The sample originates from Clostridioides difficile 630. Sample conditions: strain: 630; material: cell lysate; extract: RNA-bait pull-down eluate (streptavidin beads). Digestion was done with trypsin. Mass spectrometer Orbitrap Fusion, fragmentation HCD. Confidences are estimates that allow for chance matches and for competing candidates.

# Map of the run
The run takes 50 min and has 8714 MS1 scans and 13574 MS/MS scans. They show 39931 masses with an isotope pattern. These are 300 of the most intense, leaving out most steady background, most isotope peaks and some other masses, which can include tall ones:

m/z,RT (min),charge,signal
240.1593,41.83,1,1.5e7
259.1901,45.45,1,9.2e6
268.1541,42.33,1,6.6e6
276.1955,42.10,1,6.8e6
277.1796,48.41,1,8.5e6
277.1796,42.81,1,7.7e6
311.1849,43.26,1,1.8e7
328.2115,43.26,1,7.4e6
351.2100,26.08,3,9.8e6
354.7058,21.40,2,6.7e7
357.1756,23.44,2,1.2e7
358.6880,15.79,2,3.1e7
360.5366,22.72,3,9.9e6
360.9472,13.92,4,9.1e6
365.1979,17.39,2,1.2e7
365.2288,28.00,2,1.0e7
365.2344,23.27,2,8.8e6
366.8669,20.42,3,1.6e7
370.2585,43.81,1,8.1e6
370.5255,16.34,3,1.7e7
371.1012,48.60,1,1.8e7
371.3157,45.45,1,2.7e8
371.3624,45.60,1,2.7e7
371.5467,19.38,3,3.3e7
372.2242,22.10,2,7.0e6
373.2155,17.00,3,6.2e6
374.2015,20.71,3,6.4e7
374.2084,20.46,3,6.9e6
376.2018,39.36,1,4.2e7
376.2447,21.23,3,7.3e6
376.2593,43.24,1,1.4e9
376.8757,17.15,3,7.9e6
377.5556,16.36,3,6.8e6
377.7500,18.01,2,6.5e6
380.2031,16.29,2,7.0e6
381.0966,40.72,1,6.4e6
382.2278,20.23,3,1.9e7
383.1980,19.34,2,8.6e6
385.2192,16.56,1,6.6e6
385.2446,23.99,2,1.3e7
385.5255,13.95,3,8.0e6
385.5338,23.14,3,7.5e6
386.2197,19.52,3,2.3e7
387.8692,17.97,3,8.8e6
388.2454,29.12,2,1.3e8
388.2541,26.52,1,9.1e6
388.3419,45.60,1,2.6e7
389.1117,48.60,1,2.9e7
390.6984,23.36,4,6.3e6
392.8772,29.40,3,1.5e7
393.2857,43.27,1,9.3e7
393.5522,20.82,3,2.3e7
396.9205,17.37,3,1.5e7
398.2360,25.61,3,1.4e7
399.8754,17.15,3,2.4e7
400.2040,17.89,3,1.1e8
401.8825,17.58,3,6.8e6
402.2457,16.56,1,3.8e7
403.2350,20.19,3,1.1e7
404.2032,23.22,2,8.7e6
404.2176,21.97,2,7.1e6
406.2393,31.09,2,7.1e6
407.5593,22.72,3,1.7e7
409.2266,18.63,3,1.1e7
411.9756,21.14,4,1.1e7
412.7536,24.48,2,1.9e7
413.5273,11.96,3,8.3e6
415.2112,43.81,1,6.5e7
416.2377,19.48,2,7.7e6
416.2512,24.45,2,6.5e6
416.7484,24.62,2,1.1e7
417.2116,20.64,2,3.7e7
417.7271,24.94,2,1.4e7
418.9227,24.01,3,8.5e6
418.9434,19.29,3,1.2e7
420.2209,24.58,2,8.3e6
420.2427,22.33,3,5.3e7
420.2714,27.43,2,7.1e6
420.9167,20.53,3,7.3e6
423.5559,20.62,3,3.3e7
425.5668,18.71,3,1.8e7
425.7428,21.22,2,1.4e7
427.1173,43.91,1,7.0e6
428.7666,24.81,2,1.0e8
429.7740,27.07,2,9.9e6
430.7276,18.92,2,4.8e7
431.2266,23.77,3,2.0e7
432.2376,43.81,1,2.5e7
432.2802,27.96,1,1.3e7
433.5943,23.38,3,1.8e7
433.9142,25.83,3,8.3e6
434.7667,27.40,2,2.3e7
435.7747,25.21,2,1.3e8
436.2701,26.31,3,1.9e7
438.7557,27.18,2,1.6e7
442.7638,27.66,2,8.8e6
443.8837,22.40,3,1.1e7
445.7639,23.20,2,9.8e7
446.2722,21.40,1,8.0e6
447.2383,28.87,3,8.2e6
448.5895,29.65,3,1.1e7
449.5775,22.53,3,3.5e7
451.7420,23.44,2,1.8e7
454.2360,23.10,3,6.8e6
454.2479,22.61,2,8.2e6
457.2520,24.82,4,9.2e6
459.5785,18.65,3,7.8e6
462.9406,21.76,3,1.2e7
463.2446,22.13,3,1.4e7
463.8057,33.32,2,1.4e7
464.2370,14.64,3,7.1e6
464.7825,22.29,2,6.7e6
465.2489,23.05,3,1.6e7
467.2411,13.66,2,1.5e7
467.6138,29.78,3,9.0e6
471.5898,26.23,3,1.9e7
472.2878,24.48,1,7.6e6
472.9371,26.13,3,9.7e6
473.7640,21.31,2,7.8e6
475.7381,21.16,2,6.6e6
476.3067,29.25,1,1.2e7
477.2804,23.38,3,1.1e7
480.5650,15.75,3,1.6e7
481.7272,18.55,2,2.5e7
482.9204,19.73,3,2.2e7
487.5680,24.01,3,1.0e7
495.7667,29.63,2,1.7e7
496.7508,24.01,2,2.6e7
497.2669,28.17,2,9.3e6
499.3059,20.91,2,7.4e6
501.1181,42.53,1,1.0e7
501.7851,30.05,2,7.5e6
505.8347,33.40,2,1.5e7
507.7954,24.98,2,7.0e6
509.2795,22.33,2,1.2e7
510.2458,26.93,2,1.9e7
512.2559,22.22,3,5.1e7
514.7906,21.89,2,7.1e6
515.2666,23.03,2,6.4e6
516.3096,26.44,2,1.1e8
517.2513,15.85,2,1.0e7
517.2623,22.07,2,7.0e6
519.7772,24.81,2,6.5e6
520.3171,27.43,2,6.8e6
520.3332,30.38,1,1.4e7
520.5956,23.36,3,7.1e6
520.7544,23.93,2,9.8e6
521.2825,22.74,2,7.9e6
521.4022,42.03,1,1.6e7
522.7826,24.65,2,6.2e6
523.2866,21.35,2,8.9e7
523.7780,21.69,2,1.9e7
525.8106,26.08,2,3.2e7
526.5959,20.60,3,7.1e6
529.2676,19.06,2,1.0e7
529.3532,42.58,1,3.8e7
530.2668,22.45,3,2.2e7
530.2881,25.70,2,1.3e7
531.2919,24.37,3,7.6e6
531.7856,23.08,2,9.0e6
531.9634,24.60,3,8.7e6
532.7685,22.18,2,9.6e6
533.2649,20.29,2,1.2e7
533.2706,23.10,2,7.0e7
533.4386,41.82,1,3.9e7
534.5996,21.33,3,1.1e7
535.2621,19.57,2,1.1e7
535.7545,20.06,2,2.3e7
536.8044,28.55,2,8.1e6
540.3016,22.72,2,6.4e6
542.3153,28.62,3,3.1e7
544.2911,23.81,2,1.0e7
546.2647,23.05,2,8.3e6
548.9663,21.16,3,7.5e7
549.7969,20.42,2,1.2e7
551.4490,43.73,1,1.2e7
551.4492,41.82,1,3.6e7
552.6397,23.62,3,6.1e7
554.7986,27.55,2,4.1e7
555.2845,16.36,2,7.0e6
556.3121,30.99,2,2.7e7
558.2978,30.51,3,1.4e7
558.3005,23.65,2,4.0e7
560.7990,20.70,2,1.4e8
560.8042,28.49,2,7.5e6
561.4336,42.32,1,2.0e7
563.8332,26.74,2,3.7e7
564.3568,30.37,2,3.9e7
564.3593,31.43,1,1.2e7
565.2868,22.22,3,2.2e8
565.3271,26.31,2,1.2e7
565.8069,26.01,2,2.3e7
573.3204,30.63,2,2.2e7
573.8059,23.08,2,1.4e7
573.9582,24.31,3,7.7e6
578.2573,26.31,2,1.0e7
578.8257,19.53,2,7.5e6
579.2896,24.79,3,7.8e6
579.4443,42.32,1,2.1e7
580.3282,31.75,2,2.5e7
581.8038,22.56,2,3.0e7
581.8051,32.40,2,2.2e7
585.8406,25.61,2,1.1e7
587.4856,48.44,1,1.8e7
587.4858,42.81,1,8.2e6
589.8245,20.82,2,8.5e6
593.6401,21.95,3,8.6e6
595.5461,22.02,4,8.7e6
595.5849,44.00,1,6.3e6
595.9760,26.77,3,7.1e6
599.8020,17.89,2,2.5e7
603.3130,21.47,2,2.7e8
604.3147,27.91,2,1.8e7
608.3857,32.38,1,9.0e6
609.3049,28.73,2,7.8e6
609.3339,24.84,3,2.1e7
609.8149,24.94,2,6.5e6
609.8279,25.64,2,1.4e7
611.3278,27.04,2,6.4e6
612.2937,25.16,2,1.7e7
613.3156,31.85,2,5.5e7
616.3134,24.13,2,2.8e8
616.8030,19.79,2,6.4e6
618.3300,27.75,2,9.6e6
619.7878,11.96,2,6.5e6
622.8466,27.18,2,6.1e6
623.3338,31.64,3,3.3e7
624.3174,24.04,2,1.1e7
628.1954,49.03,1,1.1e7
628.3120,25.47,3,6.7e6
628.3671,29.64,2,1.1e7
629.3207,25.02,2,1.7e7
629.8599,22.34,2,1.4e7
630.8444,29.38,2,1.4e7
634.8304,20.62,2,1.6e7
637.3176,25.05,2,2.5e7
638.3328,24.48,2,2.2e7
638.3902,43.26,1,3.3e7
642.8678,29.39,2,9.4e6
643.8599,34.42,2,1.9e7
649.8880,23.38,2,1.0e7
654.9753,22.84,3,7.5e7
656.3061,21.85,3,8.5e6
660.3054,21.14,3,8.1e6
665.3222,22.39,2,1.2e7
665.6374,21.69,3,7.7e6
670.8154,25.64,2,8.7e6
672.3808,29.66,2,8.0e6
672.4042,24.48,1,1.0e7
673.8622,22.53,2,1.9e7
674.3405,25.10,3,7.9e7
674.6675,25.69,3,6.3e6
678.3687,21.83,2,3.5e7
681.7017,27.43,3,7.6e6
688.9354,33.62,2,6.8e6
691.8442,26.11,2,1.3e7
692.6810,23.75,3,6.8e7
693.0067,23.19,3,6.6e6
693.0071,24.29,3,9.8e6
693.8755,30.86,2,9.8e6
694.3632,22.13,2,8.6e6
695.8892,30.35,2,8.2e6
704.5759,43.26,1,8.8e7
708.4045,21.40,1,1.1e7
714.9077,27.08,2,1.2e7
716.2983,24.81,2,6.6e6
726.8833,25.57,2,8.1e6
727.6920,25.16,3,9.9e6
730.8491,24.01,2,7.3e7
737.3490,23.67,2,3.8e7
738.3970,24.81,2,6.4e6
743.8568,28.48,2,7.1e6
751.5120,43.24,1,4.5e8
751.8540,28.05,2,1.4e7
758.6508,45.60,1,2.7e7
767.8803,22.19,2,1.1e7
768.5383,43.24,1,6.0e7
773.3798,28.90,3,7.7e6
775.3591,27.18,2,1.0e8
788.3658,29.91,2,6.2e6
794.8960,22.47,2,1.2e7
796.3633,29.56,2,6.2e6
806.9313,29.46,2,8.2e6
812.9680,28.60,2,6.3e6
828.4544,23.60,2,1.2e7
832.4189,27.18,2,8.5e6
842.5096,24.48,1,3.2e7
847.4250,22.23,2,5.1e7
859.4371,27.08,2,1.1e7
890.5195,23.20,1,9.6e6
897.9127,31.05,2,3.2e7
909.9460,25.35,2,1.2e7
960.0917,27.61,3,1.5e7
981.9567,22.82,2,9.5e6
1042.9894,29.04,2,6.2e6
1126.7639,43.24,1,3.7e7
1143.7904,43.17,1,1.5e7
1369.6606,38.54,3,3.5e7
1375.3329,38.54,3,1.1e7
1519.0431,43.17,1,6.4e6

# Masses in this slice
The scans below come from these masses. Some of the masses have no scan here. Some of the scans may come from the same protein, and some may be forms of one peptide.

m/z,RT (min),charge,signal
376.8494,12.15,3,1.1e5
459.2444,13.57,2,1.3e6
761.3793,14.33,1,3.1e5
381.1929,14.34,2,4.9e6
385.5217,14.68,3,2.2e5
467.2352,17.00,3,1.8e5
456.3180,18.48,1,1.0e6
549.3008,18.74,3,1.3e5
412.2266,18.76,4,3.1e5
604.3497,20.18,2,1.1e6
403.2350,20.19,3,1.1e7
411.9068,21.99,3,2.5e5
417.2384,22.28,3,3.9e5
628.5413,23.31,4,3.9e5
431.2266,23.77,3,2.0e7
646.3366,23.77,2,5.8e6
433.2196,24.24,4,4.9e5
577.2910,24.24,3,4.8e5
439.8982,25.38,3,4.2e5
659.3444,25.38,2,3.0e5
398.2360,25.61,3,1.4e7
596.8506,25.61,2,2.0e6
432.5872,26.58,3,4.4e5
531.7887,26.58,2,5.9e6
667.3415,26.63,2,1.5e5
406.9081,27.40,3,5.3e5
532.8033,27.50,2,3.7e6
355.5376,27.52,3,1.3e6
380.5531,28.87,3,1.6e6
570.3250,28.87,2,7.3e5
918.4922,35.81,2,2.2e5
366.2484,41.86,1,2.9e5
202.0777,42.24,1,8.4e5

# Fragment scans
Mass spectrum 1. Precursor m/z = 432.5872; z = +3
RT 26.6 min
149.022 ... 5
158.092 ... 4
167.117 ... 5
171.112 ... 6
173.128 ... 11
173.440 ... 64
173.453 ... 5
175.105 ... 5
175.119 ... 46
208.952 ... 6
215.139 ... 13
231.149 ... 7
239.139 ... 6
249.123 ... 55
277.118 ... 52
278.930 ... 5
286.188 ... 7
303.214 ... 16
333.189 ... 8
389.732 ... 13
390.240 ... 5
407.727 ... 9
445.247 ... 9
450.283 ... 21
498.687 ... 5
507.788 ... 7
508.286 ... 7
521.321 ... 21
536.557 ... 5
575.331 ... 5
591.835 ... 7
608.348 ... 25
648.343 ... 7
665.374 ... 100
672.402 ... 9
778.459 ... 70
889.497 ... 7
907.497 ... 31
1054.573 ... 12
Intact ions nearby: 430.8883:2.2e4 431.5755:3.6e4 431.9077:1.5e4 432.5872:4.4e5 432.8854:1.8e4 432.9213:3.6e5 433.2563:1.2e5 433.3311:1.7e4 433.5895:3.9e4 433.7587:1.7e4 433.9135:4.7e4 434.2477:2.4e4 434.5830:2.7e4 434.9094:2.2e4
Candidate sequences: {"IKFEIGSAFKR": 0.99}
Protein: Cell shape-determining protein MreB (mreB1, Q18CM0)
Peak identities: y(1) 175.119, y(2) 303.214, y(3) 450.283, y(4) 521.321, y(5) 608.348, y(6) 665.374, y(6)(2+) 333.189, y(7) 778.459, y(7)(2+) 389.732, y(8) 907.497, y(9) 1054.573, y(10)(2+) 591.835, y(1)-NH3 158.092, y(2)-NH3 286.188, y(6)-NH3 648.343, y(8)-H2O 889.497, y(8)-H2O(2+) 445.247, internal IG 171.112, internal FE-CO 249.123, internal FE 277.118

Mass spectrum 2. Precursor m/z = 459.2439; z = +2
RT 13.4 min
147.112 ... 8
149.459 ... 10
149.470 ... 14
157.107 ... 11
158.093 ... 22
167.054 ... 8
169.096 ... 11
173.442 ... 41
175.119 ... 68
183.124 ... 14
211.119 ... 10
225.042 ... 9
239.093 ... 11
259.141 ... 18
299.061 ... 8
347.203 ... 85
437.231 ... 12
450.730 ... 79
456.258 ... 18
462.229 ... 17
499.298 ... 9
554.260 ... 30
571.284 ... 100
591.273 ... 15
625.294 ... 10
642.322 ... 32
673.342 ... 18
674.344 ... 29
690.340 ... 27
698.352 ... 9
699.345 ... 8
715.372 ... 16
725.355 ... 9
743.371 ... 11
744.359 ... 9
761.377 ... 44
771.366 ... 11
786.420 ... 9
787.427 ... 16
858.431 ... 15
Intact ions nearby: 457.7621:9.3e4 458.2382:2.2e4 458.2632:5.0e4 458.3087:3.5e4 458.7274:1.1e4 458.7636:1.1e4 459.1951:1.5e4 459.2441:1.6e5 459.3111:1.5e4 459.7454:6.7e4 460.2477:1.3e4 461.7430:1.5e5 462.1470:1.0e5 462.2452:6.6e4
Candidate sequences: {"RAVEDATR": 0.99}
Protein: Cell shape-determining protein MreB (mreB1, Q18CM0)
Peak identities: y(1) 175.119, y(3) 347.203, y(4) 462.229, y(5) 591.273, y(6) 690.340, y(7) 761.377, b(4) 456.258, b(5) 571.284, b(6) 642.322, b(7) 743.371, y(1)-H2O 157.107, y(1)-NH3 158.093, y(2)-NH3 259.141, y(7)-NH3 744.359, b(2)-NH3 211.119, b(5)-NH3 554.260, b(6)-NH3 625.294, b(7)-H2O 725.355, a(7) 715.372, precursor-NH3(2+) 450.730

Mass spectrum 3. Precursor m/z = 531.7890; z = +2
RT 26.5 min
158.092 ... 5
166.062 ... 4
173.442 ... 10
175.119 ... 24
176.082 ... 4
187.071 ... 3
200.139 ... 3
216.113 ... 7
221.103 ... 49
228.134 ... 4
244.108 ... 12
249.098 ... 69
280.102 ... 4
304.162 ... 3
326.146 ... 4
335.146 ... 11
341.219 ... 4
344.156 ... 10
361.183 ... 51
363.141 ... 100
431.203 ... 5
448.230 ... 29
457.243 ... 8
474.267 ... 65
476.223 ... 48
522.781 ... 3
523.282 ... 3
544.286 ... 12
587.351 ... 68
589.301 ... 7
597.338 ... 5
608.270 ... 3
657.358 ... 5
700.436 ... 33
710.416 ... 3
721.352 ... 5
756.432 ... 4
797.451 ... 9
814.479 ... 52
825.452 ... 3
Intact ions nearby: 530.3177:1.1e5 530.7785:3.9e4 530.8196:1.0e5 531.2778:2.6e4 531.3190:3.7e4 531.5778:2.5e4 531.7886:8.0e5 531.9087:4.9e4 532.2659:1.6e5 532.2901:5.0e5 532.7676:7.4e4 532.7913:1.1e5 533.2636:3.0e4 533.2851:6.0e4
Candidate sequences: {"(-17.03)-QHNLLIGER": 0.99}
Protein: Cell shape-determining protein MreB (mreB1, Q18CM0)
Peak identities: y(1) 175.119, y(2) 304.162, y(3) 361.183, y(4) 474.267, y(5) 587.351, y(6) 700.436, y(7) 814.479, b(2) 249.098, b(3) 363.141, b(4) 476.223, y(1)-NH3 158.092, y(3)-NH3 344.156, y(4)-NH3 457.243, y(7)-NH3 797.451, a(2) 221.103, a(3) 335.146, a(4) 448.230, precursor-H2O(2+) 522.781, internal GE 187.071, internal NL-CO 200.139, internal NL 228.134, internal NLL 341.219, precursor-H2O(2+)+i 523.282

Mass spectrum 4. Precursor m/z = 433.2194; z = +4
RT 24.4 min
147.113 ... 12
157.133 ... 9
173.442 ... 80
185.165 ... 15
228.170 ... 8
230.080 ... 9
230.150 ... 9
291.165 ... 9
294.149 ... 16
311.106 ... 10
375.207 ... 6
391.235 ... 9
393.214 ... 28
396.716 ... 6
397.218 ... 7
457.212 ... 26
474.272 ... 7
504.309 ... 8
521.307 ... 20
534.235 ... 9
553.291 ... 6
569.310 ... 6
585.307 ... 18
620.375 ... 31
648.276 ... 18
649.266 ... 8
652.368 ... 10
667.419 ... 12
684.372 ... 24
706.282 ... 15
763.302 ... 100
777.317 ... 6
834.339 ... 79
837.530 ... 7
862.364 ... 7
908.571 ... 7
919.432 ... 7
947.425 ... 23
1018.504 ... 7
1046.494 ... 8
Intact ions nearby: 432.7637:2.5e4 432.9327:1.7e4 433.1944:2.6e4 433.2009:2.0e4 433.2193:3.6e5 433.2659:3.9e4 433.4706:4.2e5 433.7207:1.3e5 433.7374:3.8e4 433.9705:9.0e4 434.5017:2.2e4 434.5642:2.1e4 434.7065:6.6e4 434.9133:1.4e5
Candidate sequences: {"VGGDRFDDAIVKYM(+15.99)K": 0.90}
Protein: Cell shape-determining protein MreB (mreB1, Q18CM0)
Peak identities: y(1) 147.113, y(2) 294.149, y(3) 457.212, y(4) 585.307, y(5) 684.372, b(8) 862.364, b(10) 1046.494, y(2)-CH4SO 230.150, y(3)-CH4SO 393.214, y(4)-CH4SO 521.307, y(5)-CH4SO 620.375

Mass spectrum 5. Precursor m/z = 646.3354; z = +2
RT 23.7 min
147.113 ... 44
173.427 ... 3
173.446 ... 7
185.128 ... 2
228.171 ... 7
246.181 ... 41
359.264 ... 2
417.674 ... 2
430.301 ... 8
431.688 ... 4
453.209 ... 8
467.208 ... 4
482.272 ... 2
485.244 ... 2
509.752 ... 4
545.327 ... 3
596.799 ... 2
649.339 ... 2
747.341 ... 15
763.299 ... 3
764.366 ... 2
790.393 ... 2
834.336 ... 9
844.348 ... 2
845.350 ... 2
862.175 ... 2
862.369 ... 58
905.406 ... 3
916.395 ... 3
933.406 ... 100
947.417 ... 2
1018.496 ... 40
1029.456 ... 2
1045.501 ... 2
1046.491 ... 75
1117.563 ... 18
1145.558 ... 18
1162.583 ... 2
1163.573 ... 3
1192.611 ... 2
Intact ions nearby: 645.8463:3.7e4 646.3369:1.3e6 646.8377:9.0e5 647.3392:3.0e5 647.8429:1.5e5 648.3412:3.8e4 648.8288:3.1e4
Against scan 4, this peptide measures about 438.19 Da lighter. Recurring here: that scan's b(8), b(10) and y(1). Shifted by that mass: scan 4's y(5) to 246.181 (y(2) here).
Candidate sequences: {"VGGDRFDDAIVK": 0.99}
Protein: Cell shape-determining protein MreB (mreB1, Q18CM0)
Peak identities: y(1) 147.113, y(2) 246.181, y(3) 359.264, y(4) 430.301, y(5) 545.327, y(8)(2+) 482.272, y(11)(2+) 596.799, b(5) 485.244, b(7) 747.341, b(8) 862.369, b(8)(2+) 431.688, b(9) 933.406, b(9)(2+) 467.208, b(10) 1046.491, b(11) 1145.558, y(2)-H2O 228.171, y(7)-NH3 790.393, y(10)-H2O 1117.563, b(8)-H2O 844.348, b(8)-NH3 845.350, b(10)-NH3 1029.456, a(9) 905.406, a(10) 1018.496, internal AI 185.128

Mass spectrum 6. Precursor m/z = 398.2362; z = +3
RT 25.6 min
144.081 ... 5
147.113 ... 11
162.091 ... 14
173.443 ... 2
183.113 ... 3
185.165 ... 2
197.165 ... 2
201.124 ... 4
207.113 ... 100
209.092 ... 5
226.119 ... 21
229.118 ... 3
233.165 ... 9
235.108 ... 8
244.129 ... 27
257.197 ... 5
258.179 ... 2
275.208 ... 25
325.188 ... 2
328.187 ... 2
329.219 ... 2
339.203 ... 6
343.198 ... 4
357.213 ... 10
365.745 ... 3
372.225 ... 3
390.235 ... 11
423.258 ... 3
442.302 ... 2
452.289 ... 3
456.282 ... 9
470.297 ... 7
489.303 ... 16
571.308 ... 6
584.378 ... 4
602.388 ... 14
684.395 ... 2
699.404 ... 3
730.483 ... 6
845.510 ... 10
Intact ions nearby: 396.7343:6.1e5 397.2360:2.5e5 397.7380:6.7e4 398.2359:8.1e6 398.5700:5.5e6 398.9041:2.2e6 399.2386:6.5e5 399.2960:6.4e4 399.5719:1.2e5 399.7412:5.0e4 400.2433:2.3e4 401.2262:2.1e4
Candidate sequences: {"SFIDKIVDKK": 0.99}
Protein: Cell shape-determining protein MreB (mreB1, Q18CM0)
Peak identities: y(1) 147.113, y(2) 275.208, y(3) 390.235, y(4) 489.303, y(5) 602.388, y(6) 730.483, y(6)(2+) 365.745, y(7) 845.510, y(7)(2+) 423.258, b(2) 235.108, y(2)-H2O 257.197, y(2)-NH3 258.179, y(3)-H2O 372.225, y(5)-H2O 584.378, a(2) 207.113, internal ID-CO 201.124, internal ID 229.118, internal DK 244.129, internal IVD 328.187, internal VDK 343.198, internal IDK 357.213, internal DKIV 456.282, internal IDKI 470.297

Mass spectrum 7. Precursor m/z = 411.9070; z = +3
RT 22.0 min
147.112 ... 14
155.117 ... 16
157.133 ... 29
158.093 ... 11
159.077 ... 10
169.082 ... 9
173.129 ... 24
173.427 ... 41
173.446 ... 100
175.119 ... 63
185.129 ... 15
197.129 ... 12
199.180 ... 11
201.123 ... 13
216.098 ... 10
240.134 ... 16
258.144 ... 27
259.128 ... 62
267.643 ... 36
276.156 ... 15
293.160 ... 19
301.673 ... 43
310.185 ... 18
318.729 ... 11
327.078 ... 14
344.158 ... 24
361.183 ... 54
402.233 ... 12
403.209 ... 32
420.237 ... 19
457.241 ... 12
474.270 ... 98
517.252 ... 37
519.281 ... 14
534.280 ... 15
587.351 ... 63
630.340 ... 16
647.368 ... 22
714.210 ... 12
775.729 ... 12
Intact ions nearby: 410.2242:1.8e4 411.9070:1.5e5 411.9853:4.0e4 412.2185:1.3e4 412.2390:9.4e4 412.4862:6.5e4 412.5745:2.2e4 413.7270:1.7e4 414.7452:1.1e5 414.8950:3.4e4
Against scan 3, the neutral mass is about 171.14 Da heavier. The peaks in common include scan 3's y(1), y(3), y(4) and y(5). Moved by the same mass: that scan's b(2) to 420.237 (b(3) here), b(3) to 534.280 (b(4) here), b(4) to 647.368 (b(5) here).
Candidate sequences: {"(+26.02)-KQHNLLIGER": 0.90}
Protein: Cell shape-determining protein MreB (mreB1, Q18CM0)
Peak identities: y(1) 175.119, y(3) 361.183, y(4) 474.270, y(5) 587.351, b(1) 155.117, b(3) 420.237, b(4) 534.280, b(4)(2+) 267.643, b(5) 647.368, y(1)-NH3 158.093, y(3)-NH3 344.158, y(4)-NH3 457.241, b(3)-NH3 403.209, b(4)-NH3 517.252, b(4)-NH3(2+) 259.128, b(5)-NH3 630.340

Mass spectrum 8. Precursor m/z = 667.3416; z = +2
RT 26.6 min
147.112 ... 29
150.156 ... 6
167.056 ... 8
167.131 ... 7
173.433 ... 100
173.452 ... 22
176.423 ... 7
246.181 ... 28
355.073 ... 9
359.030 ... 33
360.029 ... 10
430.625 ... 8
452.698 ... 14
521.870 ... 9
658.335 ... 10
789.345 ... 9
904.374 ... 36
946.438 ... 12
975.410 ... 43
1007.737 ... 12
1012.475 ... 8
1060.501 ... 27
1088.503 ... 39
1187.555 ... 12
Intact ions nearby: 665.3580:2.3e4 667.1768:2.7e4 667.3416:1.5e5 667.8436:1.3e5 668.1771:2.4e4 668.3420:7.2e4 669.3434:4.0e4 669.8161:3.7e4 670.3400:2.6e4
Candidate sequences: {"(+42.01)-VGGDRFDDAIVK": 0.35, "another sequence or form": 0.65}
Protein: Cell shape-determining protein MreB (mreB1, Q18CM0), if the peptide is right
Peak identities: y(1) 147.112, y(2) 246.181, b(7) 789.345, b(8) 904.374, b(8)(2+) 452.698, b(9) 975.410, b(10) 1088.503, b(11) 1187.555, a(10) 1060.501, precursor-H2O(2+) 658.335

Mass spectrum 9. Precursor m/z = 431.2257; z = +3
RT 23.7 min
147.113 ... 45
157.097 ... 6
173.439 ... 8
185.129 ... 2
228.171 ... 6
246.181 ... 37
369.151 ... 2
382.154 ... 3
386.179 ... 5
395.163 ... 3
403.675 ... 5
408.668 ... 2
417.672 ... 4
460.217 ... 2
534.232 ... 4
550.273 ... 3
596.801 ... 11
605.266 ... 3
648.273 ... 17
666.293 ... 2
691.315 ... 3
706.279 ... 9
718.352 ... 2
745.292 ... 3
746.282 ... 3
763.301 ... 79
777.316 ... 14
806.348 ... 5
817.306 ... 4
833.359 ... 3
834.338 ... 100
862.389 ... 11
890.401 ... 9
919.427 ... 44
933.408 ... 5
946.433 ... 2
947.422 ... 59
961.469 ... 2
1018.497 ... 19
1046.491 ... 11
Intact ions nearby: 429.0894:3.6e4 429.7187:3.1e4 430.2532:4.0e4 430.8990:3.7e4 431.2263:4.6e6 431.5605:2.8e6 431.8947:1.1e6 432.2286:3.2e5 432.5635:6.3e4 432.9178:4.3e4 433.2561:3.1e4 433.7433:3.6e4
Same neutral mass as scan 5, in a different charge state and at about the same time. The peaks in common include scan 5's b(9), b(10), y(1), y(2) and y(11)(2+).
Candidate sequences: {"VGGDRFDDAIVK": 0.90}
Protein: Cell shape-determining protein MreB (mreB1, Q18CM0)
Peak identities: y(1) 147.113, y(2) 246.181, y(11)(2+) 596.801, b(2) 157.097, b(9) 933.408, b(10) 1046.491, y(2)-H2O 228.171, a(10) 1018.497, internal GGDR 386.179, internal DRFD 534.232

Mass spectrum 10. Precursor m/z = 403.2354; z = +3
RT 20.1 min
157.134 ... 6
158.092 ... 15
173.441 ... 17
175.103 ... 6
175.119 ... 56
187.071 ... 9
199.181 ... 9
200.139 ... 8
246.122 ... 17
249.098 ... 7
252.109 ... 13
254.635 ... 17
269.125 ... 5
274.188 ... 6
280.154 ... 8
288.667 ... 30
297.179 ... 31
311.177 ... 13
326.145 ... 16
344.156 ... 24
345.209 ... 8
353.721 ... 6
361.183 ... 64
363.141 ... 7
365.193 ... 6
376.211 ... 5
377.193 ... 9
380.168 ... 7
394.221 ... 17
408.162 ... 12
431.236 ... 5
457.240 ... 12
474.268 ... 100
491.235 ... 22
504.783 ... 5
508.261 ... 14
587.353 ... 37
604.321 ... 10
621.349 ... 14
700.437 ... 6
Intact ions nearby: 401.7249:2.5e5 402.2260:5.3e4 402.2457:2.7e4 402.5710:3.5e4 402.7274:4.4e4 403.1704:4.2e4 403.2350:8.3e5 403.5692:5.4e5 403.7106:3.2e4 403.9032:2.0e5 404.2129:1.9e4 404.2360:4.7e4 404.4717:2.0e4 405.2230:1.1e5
Compared with scan 7, this peptide measures about 26.01 Da lighter. Shared peaks include that scan's y(1), y(3), y(4) and y(5). Shifted by that mass, divided by the ion's charge: that scan's b(3) to 394.221, b(4) to 508.261, b(4)(2+) to 254.635, b(5) to 621.349.
Candidate sequences: {"KQHNLLIGER": 0.99}
Protein: Cell shape-determining protein MreB (mreB1, Q18CM0)
Peak identities: y(1) 175.119, y(3) 361.183, y(4) 474.268, y(5) 587.353, y(6) 700.437, b(3) 394.221, b(4) 508.261, b(4)(2+) 254.635, b(5) 621.349, b(5)(2+) 311.177, y(1)-NH3 158.092, y(3)-NH3 344.156, y(4)-NH3 457.240, b(3)-H2O 376.211, b(3)-NH3 377.193, b(4)-NH3 491.235, b(4)-NH3(2+) 246.122, b(5)-NH3 604.321, internal GE 187.071, internal HN 252.109, internal HNL 365.193, internal QHN 380.168

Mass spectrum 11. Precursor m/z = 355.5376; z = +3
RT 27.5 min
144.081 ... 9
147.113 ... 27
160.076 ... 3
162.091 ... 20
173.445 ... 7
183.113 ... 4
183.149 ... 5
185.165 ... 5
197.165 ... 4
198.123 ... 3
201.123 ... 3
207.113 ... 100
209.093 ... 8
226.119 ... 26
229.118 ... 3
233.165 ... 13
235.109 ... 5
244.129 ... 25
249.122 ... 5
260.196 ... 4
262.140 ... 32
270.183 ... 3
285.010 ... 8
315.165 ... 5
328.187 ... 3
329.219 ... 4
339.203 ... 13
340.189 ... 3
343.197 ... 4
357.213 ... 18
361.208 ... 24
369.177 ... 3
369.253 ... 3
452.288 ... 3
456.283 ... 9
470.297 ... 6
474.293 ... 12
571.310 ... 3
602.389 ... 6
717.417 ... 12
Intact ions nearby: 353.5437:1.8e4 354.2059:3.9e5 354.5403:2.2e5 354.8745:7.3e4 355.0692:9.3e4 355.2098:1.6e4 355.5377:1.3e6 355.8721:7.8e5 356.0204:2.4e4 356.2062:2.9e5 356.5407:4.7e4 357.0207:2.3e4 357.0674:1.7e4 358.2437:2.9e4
Compared with scan 6, this peptide measures about 128.10 Da lighter. The peaks in common include scan 6's b(2) and y(1). Shifted by that mass: scan 6's y(3) to 262.140 (y(2) here), y(4) to 361.208 (y(3) here), y(5) to 474.293 (y(4) here), y(6) to 602.389 (y(5) here), y(7) to 717.417 (y(6) here).
Candidate sequences: {"SFIDKIVDK": 0.99}
Protein: Cell shape-determining protein MreB (mreB1, Q18CM0)
Peak identities: y(1) 147.113, y(2) 262.140, y(3) 361.208, y(4) 474.293, y(5) 602.389, y(6) 717.417, b(2) 235.109, y(2)-H2O 244.129, y(3)-H2O 343.197, y(4)-H2O 456.283, a(2) 207.113, internal ID-CO 201.123, internal ID 229.118, internal IVD 328.187, internal IDK 357.213, internal IDKI 470.297

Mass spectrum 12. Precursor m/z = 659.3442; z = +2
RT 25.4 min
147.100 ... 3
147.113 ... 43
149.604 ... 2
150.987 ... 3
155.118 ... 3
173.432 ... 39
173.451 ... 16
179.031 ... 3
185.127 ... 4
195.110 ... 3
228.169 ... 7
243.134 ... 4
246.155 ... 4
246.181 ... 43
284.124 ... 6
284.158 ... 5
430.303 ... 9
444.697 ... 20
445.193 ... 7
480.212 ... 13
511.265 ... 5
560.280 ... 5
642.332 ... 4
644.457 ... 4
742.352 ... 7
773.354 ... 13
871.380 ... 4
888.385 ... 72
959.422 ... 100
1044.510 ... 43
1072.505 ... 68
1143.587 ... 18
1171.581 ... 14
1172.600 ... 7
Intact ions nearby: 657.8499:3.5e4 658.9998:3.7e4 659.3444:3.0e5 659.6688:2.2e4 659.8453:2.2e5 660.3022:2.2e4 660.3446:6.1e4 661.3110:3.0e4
Relative to scan 5, this peptide measures about 26.02 Da heavier. Shared peaks include that scan's y(1), y(2) and y(4). Moved by the same mass, divided by the ion's charge: that scan's b(5) to 511.265, b(7) to 773.354, b(8) to 888.385, b(8)(2+) to 444.697, b(9) to 959.422.
Candidate sequences: {"(+26.02)-VGGDRFDDAIVK": 0.85, "another sequence or form": 0.15}
Protein: Cell shape-determining protein MreB (mreB1, Q18CM0)
Peak identities: y(1) 147.113, y(2) 246.181, y(4) 430.303, b(5) 511.265, b(7) 773.354, b(8) 888.385, b(8)(2+) 444.697, b(9) 959.422, b(9)(2+) 480.212, b(10) 1072.505, b(11) 1171.581, y(2)-H2O 228.169, a(2) 155.118, a(10) 1044.510, internal AI 185.127

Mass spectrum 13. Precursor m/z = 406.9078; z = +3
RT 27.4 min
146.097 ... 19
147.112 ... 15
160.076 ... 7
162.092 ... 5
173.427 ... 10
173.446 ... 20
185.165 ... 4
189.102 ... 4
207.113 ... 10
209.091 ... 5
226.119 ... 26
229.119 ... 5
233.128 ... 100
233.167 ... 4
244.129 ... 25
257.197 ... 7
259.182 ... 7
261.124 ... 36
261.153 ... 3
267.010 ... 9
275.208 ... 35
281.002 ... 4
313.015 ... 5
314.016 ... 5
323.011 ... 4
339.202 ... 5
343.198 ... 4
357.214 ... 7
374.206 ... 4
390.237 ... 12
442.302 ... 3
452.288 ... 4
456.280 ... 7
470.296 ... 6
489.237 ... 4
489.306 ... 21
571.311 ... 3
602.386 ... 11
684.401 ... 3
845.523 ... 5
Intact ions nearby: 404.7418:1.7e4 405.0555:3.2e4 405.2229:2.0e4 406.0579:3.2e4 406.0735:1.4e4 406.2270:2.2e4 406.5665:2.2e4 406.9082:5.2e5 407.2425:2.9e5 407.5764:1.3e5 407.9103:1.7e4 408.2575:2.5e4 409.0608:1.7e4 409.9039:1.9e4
Compared with scan 6, the neutral mass is about 26.01 Da heavier. Recurring here: that scan's y(1), y(2), y(3), y(4), y(5) and y(7). Shifted by that mass: that scan's b(2) to 261.124.
Candidate sequences: {"(+26.02)-SFIDKIVDKK": 0.85, "another sequence or form": 0.15}
Protein: Cell shape-determining protein MreB (mreB1, Q18CM0)
Peak identities: y(1) 147.112, y(2) 275.208, y(3) 390.237, y(4) 489.306, y(5) 602.386, y(7) 845.523, b(2) 261.124, b(3) 374.206, b(4) 489.237, y(2)-H2O 257.197, a(2) 233.128, internal ID 229.119, internal DK 244.129, internal VDK 343.198, internal IDK 357.214, internal DKIV 456.280, internal IDKI 470.296

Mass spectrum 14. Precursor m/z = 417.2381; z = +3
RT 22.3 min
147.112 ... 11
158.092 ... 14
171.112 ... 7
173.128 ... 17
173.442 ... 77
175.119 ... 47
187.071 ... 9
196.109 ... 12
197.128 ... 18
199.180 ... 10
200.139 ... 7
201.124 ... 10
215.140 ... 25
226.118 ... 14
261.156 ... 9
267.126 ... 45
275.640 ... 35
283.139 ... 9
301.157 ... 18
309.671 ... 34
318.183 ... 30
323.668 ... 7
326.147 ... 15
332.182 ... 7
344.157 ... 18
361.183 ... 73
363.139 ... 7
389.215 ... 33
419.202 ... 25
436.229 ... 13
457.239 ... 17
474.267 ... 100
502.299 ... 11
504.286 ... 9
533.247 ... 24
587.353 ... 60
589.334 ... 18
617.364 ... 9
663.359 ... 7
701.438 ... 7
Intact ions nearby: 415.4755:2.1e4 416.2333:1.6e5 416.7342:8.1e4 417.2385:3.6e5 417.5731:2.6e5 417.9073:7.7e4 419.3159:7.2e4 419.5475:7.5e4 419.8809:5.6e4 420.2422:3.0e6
Relative to scan 10, this peptide measures about 42.01 Da heavier. Recurring here: that scan's y(1), y(3), y(4) and y(5). Shifted by that mass, divided by the ion's charge: scan 10's b(3) to 436.229, b(4)(2+) to 275.640, b(5) to 663.359, b(5)(2+) to 332.182.
Candidate sequences: {"(+42.01)-KQHNLLIGER": 0.90}
Protein: Cell shape-determining protein MreB (mreB1, Q18CM0)
Peak identities: y(1) 175.119, y(3) 361.183, y(4) 474.267, y(5) 587.353, b(1) 171.112, b(3) 436.229, b(4)(2+) 275.640, b(5) 663.359, b(5)(2+) 332.182, y(1)-NH3 158.092, y(3)-NH3 344.157, y(4)-NH3 457.239, b(3)-NH3 419.202, b(4)-NH3 533.247, b(4)-NH3(2+) 267.126, b(5)-NH3(2+) 323.668, internal GE 187.071

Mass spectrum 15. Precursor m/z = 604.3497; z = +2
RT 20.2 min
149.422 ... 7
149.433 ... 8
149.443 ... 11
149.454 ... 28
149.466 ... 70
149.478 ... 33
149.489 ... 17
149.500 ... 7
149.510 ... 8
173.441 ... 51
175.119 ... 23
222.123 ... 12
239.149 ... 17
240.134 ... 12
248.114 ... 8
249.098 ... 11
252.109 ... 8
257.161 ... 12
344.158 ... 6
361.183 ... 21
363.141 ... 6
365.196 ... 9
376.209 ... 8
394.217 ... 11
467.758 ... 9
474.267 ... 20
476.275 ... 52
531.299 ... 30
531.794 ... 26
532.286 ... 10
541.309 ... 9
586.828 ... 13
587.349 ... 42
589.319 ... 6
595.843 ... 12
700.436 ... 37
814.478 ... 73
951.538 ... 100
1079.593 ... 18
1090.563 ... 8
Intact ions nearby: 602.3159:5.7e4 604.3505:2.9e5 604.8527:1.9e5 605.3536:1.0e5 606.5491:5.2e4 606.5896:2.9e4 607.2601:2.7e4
The same neutral mass as scan 10, at another charge and at about the same time. Recurring here: that scan's b(3), y(1), y(3), y(4), y(5) and y(6).
Candidate sequences: {"KQHNLLIGER": 0.99}
Protein: Cell shape-determining protein MreB (mreB1, Q18CM0)
Peak identities: y(1) 175.119, y(3) 361.183, y(4) 474.267, y(5) 587.349, y(6) 700.436, y(7) 814.478, y(8) 951.538, y(8)(2+) 476.275, y(9) 1079.593, b(2) 257.161, b(3) 394.217, y(3)-NH3 344.158, y(8)-NH3(2+) 467.758, y(9)-H2O(2+) 531.299, y(9)-NH3(2+) 531.794, b(2)-H2O 239.149, b(2)-NH3 240.134, b(3)-H2O 376.209, internal HN 252.109, internal HNL 365.196

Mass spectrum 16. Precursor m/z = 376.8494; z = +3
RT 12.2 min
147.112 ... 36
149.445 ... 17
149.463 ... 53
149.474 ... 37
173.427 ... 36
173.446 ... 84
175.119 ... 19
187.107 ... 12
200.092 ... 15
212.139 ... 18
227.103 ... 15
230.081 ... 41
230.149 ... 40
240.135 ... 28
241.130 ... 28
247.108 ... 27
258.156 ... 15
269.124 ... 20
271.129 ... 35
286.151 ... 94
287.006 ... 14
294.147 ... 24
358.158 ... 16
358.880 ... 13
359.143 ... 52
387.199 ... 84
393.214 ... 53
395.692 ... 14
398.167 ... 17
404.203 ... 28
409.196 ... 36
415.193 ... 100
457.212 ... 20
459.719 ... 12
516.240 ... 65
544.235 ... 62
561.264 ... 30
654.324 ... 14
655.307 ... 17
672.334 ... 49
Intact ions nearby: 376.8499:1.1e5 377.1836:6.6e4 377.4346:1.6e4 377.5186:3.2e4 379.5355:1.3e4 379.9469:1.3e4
Candidate sequences: {"REEEKYM(+15.99)K": 0.99}
Protein: Cell shape-determining protein MreB (mreB1, Q18CM0)
Peak identities: y(1) 147.112, y(2) 294.147, y(3) 457.212, b(2) 286.151, b(3) 415.193, b(4) 544.235, b(5) 672.334, y(2)-CH4SO 230.149, y(3)-CH4SO 393.214, b(2)-NH3 269.124, b(3)-NH3 398.167, b(5)-H2O 654.324, b(5)-NH3 655.307, b(6)-H2O(2+) 409.196, a(2) 258.156, a(3) 387.199, a(4) 516.240

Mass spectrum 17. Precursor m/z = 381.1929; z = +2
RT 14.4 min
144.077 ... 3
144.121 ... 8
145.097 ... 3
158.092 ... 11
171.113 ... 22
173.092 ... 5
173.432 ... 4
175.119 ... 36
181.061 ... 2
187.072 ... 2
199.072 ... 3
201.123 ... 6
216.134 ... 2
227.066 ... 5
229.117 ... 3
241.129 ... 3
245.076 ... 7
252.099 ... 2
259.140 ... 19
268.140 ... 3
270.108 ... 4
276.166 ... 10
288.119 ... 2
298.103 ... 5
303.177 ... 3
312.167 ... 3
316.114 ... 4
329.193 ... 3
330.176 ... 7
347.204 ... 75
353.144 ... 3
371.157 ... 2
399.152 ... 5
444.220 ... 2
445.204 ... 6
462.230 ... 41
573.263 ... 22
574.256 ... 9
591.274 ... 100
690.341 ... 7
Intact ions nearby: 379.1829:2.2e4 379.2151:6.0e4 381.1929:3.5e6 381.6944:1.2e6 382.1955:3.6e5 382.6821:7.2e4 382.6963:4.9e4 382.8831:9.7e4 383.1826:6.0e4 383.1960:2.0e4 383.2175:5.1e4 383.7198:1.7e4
Against scan 2, this peptide measures about 156.10 Da lighter. Shared peaks include that scan's y(1), y(3), y(4), y(5) and y(6).
Candidate sequences: {"AVEDATR": 0.99}
Protein: Cell shape-determining protein MreB (mreB1, Q18CM0)
Peak identities: y(1) 175.119, y(2) 276.166, y(3) 347.204, y(4) 462.230, y(5) 591.274, y(6) 690.341, b(2) 171.113, y(1)-NH3 158.092, y(2)-NH3 259.140, y(3)-H2O 329.193, y(3)-NH3 330.176, y(4)-H2O 444.220, y(4)-NH3 445.204, y(5)-H2O 573.263, internal AT-CO 145.097, internal AT 173.092, internal DA 187.072, internal VE-CO 201.123, internal ED-H2O 227.066, internal VE 229.117, internal ED 245.076, internal DAT-H2O 270.108, internal DAT 288.119, internal EDA-H2O 298.103, internal EDA 316.114

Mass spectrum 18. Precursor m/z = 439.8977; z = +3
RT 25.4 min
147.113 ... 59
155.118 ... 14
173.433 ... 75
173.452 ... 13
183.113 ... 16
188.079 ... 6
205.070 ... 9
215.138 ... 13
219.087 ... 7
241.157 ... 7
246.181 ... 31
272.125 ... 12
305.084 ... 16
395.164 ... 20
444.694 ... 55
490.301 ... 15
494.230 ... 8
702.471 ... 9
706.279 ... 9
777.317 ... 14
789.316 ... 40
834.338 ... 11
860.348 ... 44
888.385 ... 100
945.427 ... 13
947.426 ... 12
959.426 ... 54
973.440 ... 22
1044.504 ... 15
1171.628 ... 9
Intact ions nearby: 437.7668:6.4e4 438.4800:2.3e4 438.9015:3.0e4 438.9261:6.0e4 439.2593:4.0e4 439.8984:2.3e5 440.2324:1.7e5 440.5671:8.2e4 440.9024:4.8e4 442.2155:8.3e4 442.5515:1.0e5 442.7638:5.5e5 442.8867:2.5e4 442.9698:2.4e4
Candidate sequences: {"(+26.02)-VGGDRFDDAIVK": 0.35, "another sequence or form": 0.65}
Protein: Cell shape-determining protein MreB (mreB1, Q18CM0), if the peptide is right
Peak identities: y(1) 147.113, y(2) 246.181, b(2) 183.113, b(8) 888.385, b(8)(2+) 444.694, b(9) 959.426, b(5)-NH3 494.230, a(2) 155.118

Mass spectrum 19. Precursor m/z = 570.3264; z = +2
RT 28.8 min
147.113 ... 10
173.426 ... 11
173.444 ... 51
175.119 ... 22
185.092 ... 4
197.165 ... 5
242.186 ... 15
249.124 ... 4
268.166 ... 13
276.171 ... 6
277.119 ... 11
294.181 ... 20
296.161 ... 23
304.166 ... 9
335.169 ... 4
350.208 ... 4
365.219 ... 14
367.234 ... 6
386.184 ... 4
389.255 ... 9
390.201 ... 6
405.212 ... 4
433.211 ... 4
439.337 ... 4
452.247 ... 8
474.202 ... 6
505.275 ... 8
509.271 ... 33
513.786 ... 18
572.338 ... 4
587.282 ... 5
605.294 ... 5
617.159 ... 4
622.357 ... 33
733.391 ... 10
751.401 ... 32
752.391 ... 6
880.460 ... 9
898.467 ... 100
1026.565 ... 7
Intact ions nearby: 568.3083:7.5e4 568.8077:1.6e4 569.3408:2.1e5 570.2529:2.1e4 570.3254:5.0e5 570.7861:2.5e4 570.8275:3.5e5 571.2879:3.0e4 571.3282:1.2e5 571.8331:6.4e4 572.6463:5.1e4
Compared with scan 1, this peptide measures about 156.10 Da lighter. Moved by the same mass: that scan's y(2) to 147.113 (y(1) here), y(3) to 294.181 (y(2) here), y(4) to 365.219 (y(3) here), y(5) to 452.247 (y(4) here), y(6) to 509.271 (y(5) here).
Candidate sequences: {"IKFEIGSAFK": 0.99}
Protein: Cell shape-determining protein MreB (mreB1, Q18CM0)
Peak identities: y(1) 147.113, y(2) 294.181, y(3) 365.219, y(4) 452.247, y(5) 509.271, y(6) 622.357, y(7) 751.401, y(8) 898.467, y(9) 1026.565, y(9)(2+) 513.786, b(2) 242.186, b(3) 389.255, y(2)-H2O 276.171, y(7)-H2O 733.391, y(8)-H2O 880.460, y(9)-NH3(2+) 505.275, internal FE-CO 249.124, internal FE 277.119, internal FEI 390.201, internal KFE 405.212

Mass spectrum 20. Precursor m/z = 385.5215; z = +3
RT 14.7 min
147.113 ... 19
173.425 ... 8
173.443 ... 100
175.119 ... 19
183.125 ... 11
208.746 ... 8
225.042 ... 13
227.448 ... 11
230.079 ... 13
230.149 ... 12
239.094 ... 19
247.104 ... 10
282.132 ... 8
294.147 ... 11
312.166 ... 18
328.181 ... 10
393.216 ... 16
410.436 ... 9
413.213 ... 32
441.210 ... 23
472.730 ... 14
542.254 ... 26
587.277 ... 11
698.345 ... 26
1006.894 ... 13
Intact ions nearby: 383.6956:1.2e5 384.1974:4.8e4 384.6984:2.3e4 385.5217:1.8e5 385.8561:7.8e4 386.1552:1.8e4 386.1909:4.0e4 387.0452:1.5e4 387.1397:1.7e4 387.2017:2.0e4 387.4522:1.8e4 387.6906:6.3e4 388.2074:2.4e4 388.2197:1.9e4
Compared with scan 16, this peptide measures about 26.02 Da heavier. Shared peaks include scan 16's y(1) and y(2). Shifted by that mass: that scan's b(2) to 312.166, b(3) to 441.210, b(5) to 698.345.
Candidate sequences: {"(+26.02)-REEEKYM(+15.99)K": 0.85, "another sequence or form": 0.15}
Protein: Cell shape-determining protein MreB (mreB1, Q18CM0)
Peak identities: y(1) 147.113, y(2) 294.147, b(1) 183.125, b(2) 312.166, b(3) 441.210, b(5) 698.345, y(2)-CH4SO 230.149, y(3)-CH4SO 393.216, a(3) 413.213

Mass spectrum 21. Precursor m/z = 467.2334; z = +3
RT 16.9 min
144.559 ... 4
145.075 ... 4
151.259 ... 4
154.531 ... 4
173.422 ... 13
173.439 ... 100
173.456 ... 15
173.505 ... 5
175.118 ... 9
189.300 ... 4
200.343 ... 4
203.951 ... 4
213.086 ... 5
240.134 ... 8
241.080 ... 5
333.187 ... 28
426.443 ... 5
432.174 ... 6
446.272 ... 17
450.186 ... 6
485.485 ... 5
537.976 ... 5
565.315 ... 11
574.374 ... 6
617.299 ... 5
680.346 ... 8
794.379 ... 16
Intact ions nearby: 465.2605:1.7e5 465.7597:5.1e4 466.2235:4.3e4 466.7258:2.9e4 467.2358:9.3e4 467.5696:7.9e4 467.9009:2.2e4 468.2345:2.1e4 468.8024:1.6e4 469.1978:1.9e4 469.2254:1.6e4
Candidate sequences: {"EEEKYM(+15.99)KITGR": 0.75, "another sequence or form": 0.25}
Protein: Cell shape-determining protein MreB (mreB1, Q18CM0), if the peptide is right
Peak identities: y(1) 175.118, y(3) 333.187, y(4) 446.272, y(5) 574.374, b(2)-H2O 241.080

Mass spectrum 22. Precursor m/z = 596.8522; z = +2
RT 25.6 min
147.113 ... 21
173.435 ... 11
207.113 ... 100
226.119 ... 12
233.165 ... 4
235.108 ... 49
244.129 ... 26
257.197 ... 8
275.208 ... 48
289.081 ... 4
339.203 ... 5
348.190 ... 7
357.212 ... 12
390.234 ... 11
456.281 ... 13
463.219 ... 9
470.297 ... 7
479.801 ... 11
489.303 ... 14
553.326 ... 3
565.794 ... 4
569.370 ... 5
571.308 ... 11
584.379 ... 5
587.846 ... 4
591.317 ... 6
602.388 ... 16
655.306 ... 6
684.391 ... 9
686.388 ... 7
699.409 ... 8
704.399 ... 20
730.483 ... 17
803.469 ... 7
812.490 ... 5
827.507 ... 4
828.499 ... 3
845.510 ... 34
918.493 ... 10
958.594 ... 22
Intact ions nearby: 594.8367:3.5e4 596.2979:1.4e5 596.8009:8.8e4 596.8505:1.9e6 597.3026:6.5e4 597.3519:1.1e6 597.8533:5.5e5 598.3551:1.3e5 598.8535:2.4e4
Same neutral mass as scan 6, at another charge and at about the same time. The peaks in common include that scan's b(2), y(1), y(2), y(3), y(4), y(5), y(6) and y(7).
Candidate sequences: {"SFIDKIVDKK": 0.99}
Protein: Cell shape-determining protein MreB (mreB1, Q18CM0)
Peak identities: y(1) 147.113, y(2) 275.208, y(3) 390.234, y(4) 489.303, y(5) 602.388, y(6) 730.483, y(7) 845.510, y(8) 958.594, y(8)(2+) 479.801, b(2) 235.108, b(3) 348.190, b(4) 463.219, b(5) 591.317, b(6) 704.399, b(7) 803.469, b(8) 918.493, y(2)-H2O 257.197, y(5)-H2O 584.379, y(7)-H2O 827.507, b(6)-H2O 686.388, a(2) 207.113, precursor-H2O(2+) 587.846, internal DK 244.129, internal IDK 357.212, internal DKIV 456.281, internal IDKI 470.297

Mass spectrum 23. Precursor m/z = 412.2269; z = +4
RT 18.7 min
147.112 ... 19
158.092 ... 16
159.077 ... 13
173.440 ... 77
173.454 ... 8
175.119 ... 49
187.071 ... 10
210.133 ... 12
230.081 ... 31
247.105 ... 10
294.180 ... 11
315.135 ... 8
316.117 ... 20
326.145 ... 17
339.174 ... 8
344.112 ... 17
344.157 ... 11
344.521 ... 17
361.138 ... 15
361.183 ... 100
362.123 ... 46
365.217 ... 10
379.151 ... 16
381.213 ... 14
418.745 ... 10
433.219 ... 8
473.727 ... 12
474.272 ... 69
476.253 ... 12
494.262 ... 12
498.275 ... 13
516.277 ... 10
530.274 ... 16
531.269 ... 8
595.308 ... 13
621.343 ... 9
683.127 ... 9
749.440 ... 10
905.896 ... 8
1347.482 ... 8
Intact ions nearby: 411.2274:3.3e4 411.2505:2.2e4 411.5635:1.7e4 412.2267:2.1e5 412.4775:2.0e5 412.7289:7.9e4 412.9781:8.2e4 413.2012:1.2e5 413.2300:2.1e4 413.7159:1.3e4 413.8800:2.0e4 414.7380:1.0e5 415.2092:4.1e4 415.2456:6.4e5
Against scan 15, this peptide measures about 438.19 Da heavier. The peaks in common include that scan's y(1), y(3) and y(4).
Candidate sequences: {"YM(+15.99)KKQHNLLIGER": 0.90}
Protein: Cell shape-determining protein MreB (mreB1, Q18CM0)
Peak identities: y(1) 175.119, y(3) 361.183, y(4) 474.272, y(5)(2+) 294.180, b(7)(2+) 473.727, b(8)(2+) 530.274, y(1)-NH3 158.092, y(3)-NH3 344.157, b(5)-H2O(2+) 339.174

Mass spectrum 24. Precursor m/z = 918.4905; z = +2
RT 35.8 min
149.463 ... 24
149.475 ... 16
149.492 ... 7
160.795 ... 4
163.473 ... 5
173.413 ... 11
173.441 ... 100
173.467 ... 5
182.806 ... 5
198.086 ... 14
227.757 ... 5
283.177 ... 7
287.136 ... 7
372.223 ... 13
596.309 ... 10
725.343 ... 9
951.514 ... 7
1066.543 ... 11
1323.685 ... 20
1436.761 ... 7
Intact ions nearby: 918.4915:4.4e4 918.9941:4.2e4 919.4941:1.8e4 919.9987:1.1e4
Candidate sequences: {"GTGIALGSIDLLETGGSFK": 0.90}
Protein: Cell shape-determining protein MreB (mreB1, Q18CM0)
Peak identities: y(6) 596.309, y(7) 725.343, y(9) 951.514, y(10) 1066.543, y(13) 1323.685, y(14) 1436.761, b(3)-H2O 198.086

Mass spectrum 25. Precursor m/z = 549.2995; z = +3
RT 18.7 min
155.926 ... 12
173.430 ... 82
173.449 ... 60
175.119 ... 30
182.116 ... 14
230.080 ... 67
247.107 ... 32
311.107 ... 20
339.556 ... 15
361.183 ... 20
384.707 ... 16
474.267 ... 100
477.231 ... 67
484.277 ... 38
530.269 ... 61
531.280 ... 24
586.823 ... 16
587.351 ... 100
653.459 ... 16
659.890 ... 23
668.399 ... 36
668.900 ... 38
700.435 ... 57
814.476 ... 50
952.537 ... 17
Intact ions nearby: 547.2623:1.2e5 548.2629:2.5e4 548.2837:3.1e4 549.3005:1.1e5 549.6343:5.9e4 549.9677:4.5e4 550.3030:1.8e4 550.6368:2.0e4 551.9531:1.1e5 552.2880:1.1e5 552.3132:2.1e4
The same neutral mass as scan 23, at another charge and at about the same time. Shared peaks include that scan's b(8)(2+), y(1), y(3) and y(4).
Candidate sequences: {"YM(+15.99)KKQHNLLIGER": 0.99}
Protein: Cell shape-determining protein MreB (mreB1, Q18CM0)
Peak identities: y(1) 175.119, y(3) 361.183, y(4) 474.267, y(5) 587.351, y(6) 700.435, y(7) 814.476, y(11)(2+) 668.399, b(2) 311.107, b(8)(2+) 530.269, b(9)(2+) 586.823, y(11)-NH3(2+) 659.890, b(2)-CH4SO 247.107, y(11)(2+)+i 668.900

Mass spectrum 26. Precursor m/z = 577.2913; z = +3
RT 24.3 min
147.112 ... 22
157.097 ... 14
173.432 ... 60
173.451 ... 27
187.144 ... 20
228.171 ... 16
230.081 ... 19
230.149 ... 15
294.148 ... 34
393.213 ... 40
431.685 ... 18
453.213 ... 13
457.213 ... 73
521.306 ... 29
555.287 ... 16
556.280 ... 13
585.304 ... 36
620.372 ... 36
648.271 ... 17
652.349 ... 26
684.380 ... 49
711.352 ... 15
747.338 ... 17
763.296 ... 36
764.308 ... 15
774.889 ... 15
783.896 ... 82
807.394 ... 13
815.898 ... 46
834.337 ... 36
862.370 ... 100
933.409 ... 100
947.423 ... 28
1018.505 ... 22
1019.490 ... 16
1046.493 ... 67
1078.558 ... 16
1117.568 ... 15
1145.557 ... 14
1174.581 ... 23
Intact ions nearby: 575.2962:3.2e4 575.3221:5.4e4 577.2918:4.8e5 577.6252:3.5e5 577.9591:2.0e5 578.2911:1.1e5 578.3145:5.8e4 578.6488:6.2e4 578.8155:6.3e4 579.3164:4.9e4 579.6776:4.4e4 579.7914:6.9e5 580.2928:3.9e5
Same neutral mass as scan 4, at another charge and at about the same time. Shared peaks include scan 4's b(8), b(10), y(1), y(2), y(3), y(4) and y(5).
Candidate sequences: {"VGGDRFDDAIVKYM(+15.99)K": 0.99}
Protein: Cell shape-determining protein MreB (mreB1, Q18CM0)
Peak identities: y(1) 147.112, y(2) 294.148, y(3) 457.213, y(4) 585.304, y(5) 684.380, y(14)(2+) 815.898, b(2) 157.097, b(7) 747.338, b(8) 862.370, b(8)(2+) 431.685, b(9) 933.409, b(10) 1046.493, b(11) 1145.557, y(2)-CH4SO 230.149, y(3)-CH4SO 393.213, y(4)-CH4SO 521.306, y(5)-CH4SO 620.372, y(14)-CH4SO(2+) 783.896, y(14)-NH3(2+) 807.394, a(11) 1117.568, internal VK 228.171

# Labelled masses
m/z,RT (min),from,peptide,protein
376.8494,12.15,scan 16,REEEKYM(+15.99)K,mreB1
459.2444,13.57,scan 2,RAVEDATR,mreB1
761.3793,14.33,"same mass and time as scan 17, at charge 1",AVEDATR,mreB1
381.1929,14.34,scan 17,AVEDATR,mreB1
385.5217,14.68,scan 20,(+26.02)-REEEKYM(+15.99)K,mreB1
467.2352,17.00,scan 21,EEEKYM(+15.99)KITGR (uncertain),"mreB1, if the peptide is right"
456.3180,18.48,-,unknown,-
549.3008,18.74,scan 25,YM(+15.99)KKQHNLLIGER,mreB1
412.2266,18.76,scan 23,YM(+15.99)KKQHNLLIGER,mreB1
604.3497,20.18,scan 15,KQHNLLIGER,mreB1
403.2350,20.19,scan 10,KQHNLLIGER,mreB1
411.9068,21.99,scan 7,(+26.02)-KQHNLLIGER,mreB1
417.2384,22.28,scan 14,(+42.01)-KQHNLLIGER,mreB1
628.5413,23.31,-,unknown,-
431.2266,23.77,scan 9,VGGDRFDDAIVK,mreB1
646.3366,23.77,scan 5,VGGDRFDDAIVK,mreB1
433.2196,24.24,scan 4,VGGDRFDDAIVKYM(+15.99)K,mreB1
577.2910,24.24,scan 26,VGGDRFDDAIVKYM(+15.99)K,mreB1
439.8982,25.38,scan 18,(+26.02)-VGGDRFDDAIVK (only a guess),"mreB1, if the peptide is right"
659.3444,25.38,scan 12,(+26.02)-VGGDRFDDAIVK,mreB1
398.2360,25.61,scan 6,SFIDKIVDKK,mreB1
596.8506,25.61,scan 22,SFIDKIVDKK,mreB1
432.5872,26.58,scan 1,IKFEIGSAFKR,mreB1
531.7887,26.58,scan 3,(-17.03)-QHNLLIGER,mreB1
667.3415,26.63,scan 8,(+42.01)-VGGDRFDDAIVK (only a guess),"mreB1, if the peptide is right"
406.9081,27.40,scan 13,(+26.02)-SFIDKIVDKK,mreB1
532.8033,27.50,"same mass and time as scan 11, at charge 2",SFIDKIVDK,mreB1
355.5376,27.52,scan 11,SFIDKIVDK,mreB1
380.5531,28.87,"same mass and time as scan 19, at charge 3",IKFEIGSAFK,mreB1
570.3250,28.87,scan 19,IKFEIGSAFK,mreB1
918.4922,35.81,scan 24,GTGIALGSIDLLETGGSFK,mreB1
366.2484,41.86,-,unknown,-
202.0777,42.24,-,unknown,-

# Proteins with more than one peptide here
- Scans 1, 2, 3, 4, 5, 6, 7, 9, 10, 11, 12, 13, 14, 15, 16, 17, 19, 20, 22, 23, 24, 25 and 26: 13 peptides of Cell shape-determining protein MreB (mreB1, Q18CM0). These scans cover residues 82-91, 115-122, 180-204, 209-226 and 319-337 of its 339 residues. Scans 8, 18 and 21 may belong here too.